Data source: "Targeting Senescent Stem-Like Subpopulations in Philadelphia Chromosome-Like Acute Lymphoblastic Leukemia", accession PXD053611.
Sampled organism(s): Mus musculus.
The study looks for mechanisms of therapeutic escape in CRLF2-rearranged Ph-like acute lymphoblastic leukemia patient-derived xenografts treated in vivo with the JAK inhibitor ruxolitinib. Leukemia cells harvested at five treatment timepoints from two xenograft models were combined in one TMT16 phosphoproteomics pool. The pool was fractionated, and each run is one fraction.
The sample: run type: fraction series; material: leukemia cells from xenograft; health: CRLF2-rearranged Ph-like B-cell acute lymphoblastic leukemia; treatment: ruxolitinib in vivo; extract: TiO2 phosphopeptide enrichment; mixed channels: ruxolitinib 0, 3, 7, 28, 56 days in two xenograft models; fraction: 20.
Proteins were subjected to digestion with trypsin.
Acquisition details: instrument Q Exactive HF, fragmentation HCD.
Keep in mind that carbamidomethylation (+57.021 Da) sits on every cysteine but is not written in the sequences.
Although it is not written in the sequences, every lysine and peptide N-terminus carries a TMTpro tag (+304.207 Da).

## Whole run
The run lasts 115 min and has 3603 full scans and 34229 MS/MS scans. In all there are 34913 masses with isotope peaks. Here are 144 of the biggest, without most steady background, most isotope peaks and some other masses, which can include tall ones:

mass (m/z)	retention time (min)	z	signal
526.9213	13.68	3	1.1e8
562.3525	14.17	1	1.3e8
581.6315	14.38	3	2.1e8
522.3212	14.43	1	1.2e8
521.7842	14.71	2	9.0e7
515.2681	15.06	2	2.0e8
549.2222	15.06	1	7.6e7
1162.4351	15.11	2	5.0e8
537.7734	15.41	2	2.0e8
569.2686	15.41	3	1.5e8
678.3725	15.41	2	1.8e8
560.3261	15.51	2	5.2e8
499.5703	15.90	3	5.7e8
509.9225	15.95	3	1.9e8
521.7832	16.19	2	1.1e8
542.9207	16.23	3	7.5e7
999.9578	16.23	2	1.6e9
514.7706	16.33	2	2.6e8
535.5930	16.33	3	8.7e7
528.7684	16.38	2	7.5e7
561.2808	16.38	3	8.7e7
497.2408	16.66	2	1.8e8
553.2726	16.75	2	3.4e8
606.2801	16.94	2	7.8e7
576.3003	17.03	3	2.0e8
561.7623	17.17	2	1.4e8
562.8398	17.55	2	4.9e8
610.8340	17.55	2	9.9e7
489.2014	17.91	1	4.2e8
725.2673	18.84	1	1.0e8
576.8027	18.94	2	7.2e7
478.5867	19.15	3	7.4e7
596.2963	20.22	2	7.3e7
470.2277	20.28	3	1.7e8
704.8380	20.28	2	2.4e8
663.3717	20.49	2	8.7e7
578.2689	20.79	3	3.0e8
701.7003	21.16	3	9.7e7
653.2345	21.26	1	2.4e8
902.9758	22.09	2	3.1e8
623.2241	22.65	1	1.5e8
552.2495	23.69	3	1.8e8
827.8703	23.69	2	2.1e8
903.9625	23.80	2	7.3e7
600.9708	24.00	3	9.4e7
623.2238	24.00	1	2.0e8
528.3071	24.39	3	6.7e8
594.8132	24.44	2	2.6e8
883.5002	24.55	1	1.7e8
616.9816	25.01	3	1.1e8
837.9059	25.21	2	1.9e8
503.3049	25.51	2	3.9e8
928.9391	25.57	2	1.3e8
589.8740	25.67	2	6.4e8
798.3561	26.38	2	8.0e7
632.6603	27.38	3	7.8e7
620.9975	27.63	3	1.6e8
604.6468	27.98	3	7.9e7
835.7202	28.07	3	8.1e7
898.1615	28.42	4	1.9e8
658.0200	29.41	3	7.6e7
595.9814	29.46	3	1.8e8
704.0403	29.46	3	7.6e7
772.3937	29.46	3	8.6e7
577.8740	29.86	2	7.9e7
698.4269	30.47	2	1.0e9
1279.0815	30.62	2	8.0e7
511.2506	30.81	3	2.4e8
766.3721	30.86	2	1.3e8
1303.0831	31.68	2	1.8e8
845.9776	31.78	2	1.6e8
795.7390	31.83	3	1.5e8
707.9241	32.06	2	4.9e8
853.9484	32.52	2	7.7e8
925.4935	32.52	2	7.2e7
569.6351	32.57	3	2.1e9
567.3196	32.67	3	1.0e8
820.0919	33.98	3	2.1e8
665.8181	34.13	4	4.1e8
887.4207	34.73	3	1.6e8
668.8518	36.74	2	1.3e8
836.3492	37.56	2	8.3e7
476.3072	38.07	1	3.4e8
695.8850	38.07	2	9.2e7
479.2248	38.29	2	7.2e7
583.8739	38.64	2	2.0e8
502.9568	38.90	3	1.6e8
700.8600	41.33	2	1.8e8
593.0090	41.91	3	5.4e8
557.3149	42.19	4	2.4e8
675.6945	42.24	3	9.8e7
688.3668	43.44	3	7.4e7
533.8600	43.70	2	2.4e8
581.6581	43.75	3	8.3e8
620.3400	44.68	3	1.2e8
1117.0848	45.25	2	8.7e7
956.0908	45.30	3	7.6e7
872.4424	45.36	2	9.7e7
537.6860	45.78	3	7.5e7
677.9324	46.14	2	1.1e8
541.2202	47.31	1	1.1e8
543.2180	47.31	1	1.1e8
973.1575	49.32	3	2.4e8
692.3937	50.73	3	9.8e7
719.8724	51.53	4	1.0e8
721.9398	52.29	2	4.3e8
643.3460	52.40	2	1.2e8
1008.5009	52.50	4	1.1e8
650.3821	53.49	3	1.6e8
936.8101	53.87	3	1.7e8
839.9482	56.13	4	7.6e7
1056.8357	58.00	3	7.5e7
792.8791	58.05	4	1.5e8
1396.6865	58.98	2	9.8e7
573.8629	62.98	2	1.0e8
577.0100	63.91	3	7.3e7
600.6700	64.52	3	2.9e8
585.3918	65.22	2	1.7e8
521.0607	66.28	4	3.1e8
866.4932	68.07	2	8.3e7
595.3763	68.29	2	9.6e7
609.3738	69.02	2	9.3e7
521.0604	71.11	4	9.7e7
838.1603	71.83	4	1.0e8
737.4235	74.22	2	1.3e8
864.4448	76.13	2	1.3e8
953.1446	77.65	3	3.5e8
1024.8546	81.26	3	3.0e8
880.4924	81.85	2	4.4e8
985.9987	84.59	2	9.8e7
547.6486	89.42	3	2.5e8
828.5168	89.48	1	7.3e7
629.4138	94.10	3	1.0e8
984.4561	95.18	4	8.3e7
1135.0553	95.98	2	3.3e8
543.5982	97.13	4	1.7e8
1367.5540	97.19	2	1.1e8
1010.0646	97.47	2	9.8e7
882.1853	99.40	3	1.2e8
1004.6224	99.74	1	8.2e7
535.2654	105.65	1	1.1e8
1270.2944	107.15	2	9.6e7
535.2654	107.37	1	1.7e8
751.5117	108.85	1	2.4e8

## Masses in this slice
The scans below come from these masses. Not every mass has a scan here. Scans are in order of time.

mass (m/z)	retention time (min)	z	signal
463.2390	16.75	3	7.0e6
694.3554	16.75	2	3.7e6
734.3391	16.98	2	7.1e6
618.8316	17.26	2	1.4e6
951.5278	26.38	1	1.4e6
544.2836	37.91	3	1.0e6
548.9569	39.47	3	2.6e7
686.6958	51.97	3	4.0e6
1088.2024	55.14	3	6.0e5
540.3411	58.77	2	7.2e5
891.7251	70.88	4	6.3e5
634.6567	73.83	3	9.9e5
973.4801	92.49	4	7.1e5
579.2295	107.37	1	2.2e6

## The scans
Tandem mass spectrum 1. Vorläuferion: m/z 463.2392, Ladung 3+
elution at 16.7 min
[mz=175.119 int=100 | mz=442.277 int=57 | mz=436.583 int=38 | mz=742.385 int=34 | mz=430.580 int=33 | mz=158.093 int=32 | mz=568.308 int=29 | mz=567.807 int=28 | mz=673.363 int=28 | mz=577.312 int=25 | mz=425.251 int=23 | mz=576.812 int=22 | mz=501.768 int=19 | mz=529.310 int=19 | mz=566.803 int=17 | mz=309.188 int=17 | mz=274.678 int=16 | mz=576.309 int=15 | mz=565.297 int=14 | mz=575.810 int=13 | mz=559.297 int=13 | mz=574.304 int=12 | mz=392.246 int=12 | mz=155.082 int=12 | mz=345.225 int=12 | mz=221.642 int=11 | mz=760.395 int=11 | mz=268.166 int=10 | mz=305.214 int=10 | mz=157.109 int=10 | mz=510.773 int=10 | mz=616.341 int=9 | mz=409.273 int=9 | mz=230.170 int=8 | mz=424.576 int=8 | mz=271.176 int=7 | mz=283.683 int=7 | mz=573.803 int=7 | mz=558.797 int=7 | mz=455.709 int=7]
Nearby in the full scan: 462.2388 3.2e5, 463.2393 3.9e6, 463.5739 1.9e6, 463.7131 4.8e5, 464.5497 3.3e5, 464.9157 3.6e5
Annotated peaks:
- 175.12: y1+
- 442.28: y4+
- 742.39: y8-H3PO4+
- 430.58: parent-H3PO4+++
- 158.09: y1-NH3+
- 673.36: y7+
- 425.25: y4-NH3+
- 501.77: b8-H3PO4++
- 529.31: y5+
- 309.19: b3-H3PO4++
- 274.68: b2++
- 392.25: b1+
- 155.08: internal PG
- 345.23: y3+
- 221.64: y4++
- 268.17: internal PGL
- 305.21: tag ion
- 157.11: y1-H2O+
- 616.34: y6+
- 271.18: y2-NH3+
Matches:
1. SRS(ph)GSSPGLR [0.95]

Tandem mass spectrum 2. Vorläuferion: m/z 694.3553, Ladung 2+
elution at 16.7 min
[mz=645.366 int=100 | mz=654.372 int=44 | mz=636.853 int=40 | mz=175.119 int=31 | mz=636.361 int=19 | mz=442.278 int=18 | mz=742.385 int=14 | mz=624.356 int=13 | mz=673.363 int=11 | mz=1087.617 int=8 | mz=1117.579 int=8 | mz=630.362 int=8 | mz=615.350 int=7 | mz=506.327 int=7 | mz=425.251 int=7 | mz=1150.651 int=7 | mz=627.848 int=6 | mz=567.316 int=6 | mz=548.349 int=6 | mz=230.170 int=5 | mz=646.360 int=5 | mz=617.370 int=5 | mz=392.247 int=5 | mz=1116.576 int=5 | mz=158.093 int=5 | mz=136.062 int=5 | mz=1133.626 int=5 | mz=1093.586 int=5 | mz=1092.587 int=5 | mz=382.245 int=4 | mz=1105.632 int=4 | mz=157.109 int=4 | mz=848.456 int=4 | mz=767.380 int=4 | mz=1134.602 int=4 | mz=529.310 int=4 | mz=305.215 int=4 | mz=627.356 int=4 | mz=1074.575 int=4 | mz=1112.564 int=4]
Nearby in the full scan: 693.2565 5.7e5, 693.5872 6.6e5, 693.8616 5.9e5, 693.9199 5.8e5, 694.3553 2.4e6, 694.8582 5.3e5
The same neutral mass as scan 1, in a different charge state and at about the same time. Shared peaks include scan 1's b1+, y1+, y4+, y5+ and y7+.
Annotated peaks:
- 645.37: parent-H3PO4++
- 175.12: y1+
- 442.28: y4+
- 742.39: y8-H3PO4+
- 673.36: y7+
- 425.25: y4-NH3+
- 548.35: b2+
- 617.37: b3-H3PO4+
- 392.25: b1+
- 158.09: y1-NH3+
- 157.11: y1-H2O+
- 848.46: b6-H3PO4+
- 529.31: y5+
- 305.22: tag ion
Matches:
1. SRS(ph)GSSPGLR [0.95]

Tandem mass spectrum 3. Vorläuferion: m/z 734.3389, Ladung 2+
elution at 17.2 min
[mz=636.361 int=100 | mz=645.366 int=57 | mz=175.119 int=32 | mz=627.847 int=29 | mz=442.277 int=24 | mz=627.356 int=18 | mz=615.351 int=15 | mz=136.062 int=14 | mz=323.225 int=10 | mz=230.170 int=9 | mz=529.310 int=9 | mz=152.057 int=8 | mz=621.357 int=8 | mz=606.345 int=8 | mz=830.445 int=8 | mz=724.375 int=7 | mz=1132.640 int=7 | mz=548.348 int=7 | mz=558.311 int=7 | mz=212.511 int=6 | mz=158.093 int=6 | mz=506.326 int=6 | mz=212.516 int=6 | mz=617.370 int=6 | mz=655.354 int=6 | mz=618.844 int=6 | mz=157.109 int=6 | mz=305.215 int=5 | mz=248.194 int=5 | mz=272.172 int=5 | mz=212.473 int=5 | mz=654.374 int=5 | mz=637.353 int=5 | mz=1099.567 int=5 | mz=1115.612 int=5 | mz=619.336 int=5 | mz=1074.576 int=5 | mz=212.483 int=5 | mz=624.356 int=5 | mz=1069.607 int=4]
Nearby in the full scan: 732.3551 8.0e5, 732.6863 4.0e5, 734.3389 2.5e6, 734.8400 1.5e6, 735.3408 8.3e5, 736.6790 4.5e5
Relative to scan 2, the neutral mass is about 79.97 Da heavier. Recurring here: scan 2's b2+, y1+, y4+ and y5+.
Annotated peaks:
- 175.12: y1+
- 442.28: y4+
- 529.31: y5+
- 548.35: b2+
- 158.09: y1-NH3+
- 617.37: b3-H3PO4+
- 655.35: y7-H3PO4+
- 157.11: y1-H2O+
- 305.22: tag ion
Matches:
1. SRS(ph)GS(ph)SPGLR [0.70]
2. SRS(ph)GSS(ph)PGLR [0.20]
3. S(ph)RSGS(ph)SPGLR [0.05]
Same sequence; the site is what is uncertain.

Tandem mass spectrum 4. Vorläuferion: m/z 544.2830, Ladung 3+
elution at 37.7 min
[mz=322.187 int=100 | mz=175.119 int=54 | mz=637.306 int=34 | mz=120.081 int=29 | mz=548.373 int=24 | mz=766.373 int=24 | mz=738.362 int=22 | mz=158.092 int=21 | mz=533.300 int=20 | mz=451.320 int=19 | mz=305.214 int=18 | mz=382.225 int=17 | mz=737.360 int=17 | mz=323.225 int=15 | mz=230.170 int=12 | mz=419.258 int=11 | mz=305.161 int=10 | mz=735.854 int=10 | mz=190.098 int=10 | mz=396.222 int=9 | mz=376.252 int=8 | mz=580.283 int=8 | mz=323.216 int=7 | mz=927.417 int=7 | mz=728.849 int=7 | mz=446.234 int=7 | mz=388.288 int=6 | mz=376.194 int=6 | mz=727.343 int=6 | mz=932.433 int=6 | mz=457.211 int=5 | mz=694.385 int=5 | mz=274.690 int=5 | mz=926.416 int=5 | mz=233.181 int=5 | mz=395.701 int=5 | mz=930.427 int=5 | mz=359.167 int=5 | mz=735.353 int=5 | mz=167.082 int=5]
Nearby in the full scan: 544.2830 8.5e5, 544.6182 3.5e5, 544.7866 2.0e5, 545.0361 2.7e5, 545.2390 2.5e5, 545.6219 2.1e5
Annotated peaks:
- 175.12: y1+
- 637.31: y7+
- 120.08: imm F
- 158.09: y1-NH3+
- 533.30: b3+
- 305.21: tag ion
- 419.26: b2+
- 580.28: y6+
- 376.19: y4+
- 395.70: y8-NH3++
- 359.17: y4-NH3+
Matches:
1. GGNFSGR(me)GGFGGSR [0.25]

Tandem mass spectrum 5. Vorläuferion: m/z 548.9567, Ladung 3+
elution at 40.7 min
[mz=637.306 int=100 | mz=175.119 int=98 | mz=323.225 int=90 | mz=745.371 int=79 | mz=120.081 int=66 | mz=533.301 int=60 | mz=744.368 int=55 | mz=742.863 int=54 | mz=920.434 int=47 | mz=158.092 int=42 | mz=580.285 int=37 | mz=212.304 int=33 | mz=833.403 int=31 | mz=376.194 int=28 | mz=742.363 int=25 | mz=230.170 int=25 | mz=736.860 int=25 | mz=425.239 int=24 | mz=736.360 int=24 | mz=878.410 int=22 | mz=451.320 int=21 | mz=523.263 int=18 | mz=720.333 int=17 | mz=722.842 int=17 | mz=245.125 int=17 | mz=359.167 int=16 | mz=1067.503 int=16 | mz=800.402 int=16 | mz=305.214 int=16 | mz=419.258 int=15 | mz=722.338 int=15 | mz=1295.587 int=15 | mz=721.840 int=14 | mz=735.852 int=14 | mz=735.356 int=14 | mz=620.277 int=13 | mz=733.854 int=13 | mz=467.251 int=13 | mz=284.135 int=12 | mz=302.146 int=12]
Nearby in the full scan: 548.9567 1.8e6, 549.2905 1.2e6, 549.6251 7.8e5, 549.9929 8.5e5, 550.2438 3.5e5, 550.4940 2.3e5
Annotated peaks:
- 637.31: y7+
- 175.12: y1+
- 120.08: imm F
- 533.30: b3+
- 158.09: y1-NH3+
- 580.29: y6+
- 376.19: y4+
- 523.26: y5+
- 245.13: y2-NH3+
- 359.17: y4-NH3+
- 305.21: tag ion
- 419.26: b2+
- 620.28: y7-NH3+
- 302.15: y3-NH3+
Matches:
1. GGNFSGR(me2)GGFGGSR [0.30]

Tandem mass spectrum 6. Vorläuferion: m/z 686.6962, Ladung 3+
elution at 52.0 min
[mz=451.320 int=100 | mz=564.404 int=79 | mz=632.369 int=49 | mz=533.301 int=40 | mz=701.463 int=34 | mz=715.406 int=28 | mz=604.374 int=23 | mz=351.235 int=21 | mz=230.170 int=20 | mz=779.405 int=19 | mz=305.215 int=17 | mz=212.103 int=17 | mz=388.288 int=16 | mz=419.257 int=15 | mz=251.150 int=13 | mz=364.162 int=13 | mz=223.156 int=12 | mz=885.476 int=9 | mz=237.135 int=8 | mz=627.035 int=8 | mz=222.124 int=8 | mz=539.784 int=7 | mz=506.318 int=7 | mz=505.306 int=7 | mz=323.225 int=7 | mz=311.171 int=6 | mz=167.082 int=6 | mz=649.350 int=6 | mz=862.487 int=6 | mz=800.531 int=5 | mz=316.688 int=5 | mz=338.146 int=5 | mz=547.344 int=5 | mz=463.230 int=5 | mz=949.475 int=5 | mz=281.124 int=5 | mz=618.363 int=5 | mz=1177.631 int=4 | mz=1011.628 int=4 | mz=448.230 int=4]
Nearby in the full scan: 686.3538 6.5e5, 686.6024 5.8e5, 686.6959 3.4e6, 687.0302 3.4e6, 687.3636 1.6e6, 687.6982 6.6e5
Annotated peaks:
- 451.32: y1+
- 564.40: y2+
- 632.37: b3+
- 533.30: b2+
- 701.46: y3+
- 715.41: b4-CH4SO+
- 604.37: a3+
- 351.24: y3++
- 779.41: b4+
- 305.22: tag ion
- 212.10: internal PN
- 419.26: b1+
- 251.15: internal HL
- 223.16: internal HL-CO
- 237.14: internal VH
- 506.32: y6++
- 505.31: a2+
- 311.17: internal PNV
- 800.53: y4+
- 949.48: b6-H3PO4+
- 1011.63: y6+
- 448.23: internal PNVH
Matches:
1. NNVM(ox)TS(ph)PNVHLK [0.90]
2. NNVM(ox)T(ph)SPNVHLK [0.10]
Same sequence; the site is what is uncertain.

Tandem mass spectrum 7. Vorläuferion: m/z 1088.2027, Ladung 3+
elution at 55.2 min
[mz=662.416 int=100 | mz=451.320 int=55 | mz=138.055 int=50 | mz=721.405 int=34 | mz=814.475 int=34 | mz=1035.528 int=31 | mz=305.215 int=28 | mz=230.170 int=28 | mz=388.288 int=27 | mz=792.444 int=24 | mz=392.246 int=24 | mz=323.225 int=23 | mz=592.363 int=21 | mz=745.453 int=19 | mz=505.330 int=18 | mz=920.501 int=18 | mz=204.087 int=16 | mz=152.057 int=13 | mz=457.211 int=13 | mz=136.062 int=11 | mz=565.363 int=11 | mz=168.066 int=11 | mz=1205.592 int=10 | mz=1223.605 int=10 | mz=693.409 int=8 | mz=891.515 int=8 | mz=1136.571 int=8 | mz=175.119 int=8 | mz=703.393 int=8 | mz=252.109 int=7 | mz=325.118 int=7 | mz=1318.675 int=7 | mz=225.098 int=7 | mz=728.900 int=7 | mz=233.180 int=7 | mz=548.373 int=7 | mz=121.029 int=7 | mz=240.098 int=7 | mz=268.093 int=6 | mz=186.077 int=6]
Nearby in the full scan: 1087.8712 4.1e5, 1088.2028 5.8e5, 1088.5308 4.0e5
Annotated peaks:
- 662.42: y3+
- 451.32: y1+
- 721.41: b4+
- 1035.53: b7+
- 305.22: tag ion
- 792.44: b5+
- 392.25: b1+
- 592.36: b3+
- 745.45: y4-H3PO4+
- 505.33: b2+
- 920.50: b6+
- 565.36: y2+
- 1205.59: b9-H2O+
- 1223.61: b9+
- 693.41: a4+
- 1136.57: b8+
- 703.39: b4-H2O+
- 252.11: internal NH
- 1318.68: b10-H2O+
- 225.10: internal HS
Matches:
1. SLSEAQDTSLQQSVSQNHSST(ph)PNK selected as M+1 [0.85]
2. SLSEAQDTSLQQSVSQNHS(ph)STPNK selected as M+1 [0.05]
Same sequence; the site is what is uncertain.

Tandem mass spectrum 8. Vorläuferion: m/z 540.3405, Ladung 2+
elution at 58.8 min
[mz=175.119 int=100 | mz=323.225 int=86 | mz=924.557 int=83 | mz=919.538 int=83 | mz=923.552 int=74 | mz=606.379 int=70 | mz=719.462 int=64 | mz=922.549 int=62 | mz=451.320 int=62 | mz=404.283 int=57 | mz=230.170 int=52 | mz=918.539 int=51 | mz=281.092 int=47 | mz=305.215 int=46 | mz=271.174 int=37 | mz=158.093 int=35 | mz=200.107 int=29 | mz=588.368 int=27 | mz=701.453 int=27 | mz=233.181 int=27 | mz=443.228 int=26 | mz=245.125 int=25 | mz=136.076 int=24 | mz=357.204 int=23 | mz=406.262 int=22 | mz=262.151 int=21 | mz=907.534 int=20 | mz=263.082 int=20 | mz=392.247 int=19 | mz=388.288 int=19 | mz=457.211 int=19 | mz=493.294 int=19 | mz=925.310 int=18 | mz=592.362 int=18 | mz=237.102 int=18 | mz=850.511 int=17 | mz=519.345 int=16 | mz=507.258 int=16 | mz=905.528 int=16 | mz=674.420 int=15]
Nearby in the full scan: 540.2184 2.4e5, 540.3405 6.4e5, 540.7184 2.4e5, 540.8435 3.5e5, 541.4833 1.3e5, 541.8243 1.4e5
Annotated peaks:
- 175.12: y1+
- 606.38: b3+
- 719.46: b4+
- 305.22: tag ion
- 158.09: y1-NH3+
- 588.37: b3-H2O+
- 701.45: b4-H2O+
- 245.13: y2-NH3+
- 406.26: b1+
- 262.15: y2+
- 519.35: b2+
- 674.42: y6+
Matches:
1. TLSLVSR [0.99]

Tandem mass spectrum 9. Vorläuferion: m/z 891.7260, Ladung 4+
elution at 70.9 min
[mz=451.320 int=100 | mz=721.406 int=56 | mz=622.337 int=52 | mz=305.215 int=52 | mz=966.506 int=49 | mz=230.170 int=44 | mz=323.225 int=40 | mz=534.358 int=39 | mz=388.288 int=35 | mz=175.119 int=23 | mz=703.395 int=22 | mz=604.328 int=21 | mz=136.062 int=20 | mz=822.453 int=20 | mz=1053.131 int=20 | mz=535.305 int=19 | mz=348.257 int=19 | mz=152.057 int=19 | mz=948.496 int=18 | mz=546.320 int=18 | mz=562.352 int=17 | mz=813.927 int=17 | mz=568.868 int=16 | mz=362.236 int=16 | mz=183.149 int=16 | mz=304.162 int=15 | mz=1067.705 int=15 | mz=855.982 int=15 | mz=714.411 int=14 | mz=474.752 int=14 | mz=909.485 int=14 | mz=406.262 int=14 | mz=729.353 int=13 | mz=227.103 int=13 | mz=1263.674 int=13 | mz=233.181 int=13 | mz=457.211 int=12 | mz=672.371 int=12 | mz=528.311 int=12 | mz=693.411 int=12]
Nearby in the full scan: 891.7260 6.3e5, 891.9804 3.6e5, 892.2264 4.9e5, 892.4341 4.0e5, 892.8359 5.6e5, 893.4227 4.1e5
Annotated peaks:
- 451.32: y1+
- 721.41: b4+
- 622.34: b3+
- 305.22: tag ion
- 966.51: b7+
- 534.36: y4++
- 703.40: b4-H2O+
- 604.33: b3-H2O+
- 822.45: b5+
- 535.31: b2+
- 948.50: y18+++
- 568.87: y5-H3PO4++
- 1067.71: y4+
- 909.49: b6+
- 406.26: b1+
- 227.10: internal PE
- 1263.67: b10+
- 693.41: a4+
Matches:
1. TESVTSGPLSPEGS(ph)PSKS(ph)PSKK [0.70]
2. TESVTSGPLSPEGSPS(ph)KS(ph)PSKK [0.15]
3. TESVTSGPLS(ph)PEGSPSKS(ph)PSKK [0.10]
Same sequence; the site is what is uncertain.

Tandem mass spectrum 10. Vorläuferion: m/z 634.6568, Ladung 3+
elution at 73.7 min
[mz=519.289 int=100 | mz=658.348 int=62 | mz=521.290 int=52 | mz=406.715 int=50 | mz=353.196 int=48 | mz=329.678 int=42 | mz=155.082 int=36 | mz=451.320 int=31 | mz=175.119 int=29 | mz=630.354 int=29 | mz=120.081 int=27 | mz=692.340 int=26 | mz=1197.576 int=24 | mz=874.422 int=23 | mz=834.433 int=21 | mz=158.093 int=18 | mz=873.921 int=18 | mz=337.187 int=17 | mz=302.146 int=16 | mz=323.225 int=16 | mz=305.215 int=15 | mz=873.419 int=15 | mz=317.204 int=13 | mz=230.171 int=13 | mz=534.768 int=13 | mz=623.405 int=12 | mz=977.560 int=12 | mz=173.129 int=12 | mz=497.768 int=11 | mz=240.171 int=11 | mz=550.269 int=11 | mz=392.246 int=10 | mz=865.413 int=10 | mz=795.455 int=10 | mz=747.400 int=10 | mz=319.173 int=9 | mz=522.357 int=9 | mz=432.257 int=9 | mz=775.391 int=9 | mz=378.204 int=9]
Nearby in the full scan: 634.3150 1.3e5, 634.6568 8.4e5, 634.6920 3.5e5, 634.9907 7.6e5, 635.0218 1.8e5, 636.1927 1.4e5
Annotated peaks:
- 519.29: y5+
- 353.20: b3++
- 175.12: y1+
- 120.08: imm F
- 692.34: b9++
- 1197.58: y11+
- 834.43: y8+
- 158.09: y1-NH3+
- 302.15: y3-NH3+
- 305.22: tag ion
- 534.77: b6++
- 747.40: y7+
- 319.17: y3+
- 432.26: y4+
- 775.39: b4-NH3+
Matches:
1. REDSFESLDSLGSR [0.99]

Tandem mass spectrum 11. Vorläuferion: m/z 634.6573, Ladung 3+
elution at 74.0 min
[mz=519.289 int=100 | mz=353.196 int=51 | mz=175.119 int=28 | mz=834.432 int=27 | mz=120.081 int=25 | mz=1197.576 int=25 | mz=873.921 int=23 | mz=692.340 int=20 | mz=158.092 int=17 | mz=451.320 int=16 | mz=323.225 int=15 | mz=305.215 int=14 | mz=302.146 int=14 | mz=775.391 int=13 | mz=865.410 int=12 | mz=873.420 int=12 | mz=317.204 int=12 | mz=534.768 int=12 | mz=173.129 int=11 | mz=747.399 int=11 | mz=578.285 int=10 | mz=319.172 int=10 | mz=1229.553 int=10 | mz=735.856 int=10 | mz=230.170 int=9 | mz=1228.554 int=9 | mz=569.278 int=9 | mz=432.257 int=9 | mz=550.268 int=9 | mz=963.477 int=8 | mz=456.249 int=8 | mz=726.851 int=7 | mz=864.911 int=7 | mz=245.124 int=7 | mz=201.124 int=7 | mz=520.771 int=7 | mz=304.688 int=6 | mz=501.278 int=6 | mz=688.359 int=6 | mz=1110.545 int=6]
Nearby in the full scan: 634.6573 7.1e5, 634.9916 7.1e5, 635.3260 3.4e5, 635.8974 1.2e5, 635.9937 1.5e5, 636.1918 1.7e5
The same precursor as scan 10 and at about the same time. The peaks in common include scan 10's b9++, y1+, y3+, y4+, y5+, y7+, y8+ and y11+.
Annotated peaks:
- 519.29: y5+
- 353.20: b3++
- 175.12: y1+
- 834.43: y8+
- 120.08: imm F
- 1197.58: y11+
- 692.34: b9++
- 158.09: y1-NH3+
- 305.22: tag ion
- 302.15: y3-NH3+
- 775.39: b4-NH3+
- 534.77: b6++
- 173.13: internal SL-CO
- 747.40: y7+
- 578.29: b7++
- 319.17: y3+
- 735.86: b10++
- 569.28: b7-H2O++
- 432.26: y4+
- 963.48: y9+
- 726.85: b10-H2O++
- 245.12: y2-NH3+
- 201.12: internal SL
- 501.28: y5-H2O+
- 688.36: b3-NH3+
- 1110.55: y10+
Matches:
1. REDSFESLDSLGSR [0.99]

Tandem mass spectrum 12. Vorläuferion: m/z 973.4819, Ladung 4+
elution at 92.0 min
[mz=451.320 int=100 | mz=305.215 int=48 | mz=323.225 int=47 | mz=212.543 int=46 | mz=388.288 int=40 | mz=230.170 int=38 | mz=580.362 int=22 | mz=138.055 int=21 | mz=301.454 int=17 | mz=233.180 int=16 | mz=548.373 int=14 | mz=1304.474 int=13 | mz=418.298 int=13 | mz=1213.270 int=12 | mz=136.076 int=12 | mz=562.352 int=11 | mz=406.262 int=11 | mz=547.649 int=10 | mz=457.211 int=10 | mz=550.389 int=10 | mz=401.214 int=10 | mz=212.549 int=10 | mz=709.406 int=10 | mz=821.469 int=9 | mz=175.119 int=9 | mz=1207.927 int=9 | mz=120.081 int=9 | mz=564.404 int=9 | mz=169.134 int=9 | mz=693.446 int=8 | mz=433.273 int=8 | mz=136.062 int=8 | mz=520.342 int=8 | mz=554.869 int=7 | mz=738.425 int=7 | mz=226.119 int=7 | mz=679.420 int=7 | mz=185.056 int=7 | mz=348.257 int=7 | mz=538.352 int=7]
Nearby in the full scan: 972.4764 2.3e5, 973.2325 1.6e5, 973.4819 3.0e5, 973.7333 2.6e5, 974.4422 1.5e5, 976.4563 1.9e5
Annotated peaks: no ion series assigned
Matches: not identified

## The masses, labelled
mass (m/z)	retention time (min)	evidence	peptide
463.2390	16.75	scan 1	SRS(ph)GSSPGLR
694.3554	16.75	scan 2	SRS(ph)GSSPGLR
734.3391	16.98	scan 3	SRS(ph)GS(ph)SPGLR (site uncertain)
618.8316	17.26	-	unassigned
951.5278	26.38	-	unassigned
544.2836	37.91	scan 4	GGNFSGR(me)GGFGGSR (only a guess)
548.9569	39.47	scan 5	GGNFSGR(me2)GGFGGSR (only a guess)
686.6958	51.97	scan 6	NNVM(ox)TS(ph)PNVHLK (site uncertain)
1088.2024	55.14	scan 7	SLSEAQDTSLQQSVSQNHSST(ph)PNK selected as M+1 (site uncertain)
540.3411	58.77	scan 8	TLSLVSR
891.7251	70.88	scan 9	TESVTSGPLSPEGS(ph)PSKS(ph)PSKK (site uncertain)
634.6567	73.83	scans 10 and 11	REDSFESLDSLGSR
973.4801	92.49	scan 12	unassigned
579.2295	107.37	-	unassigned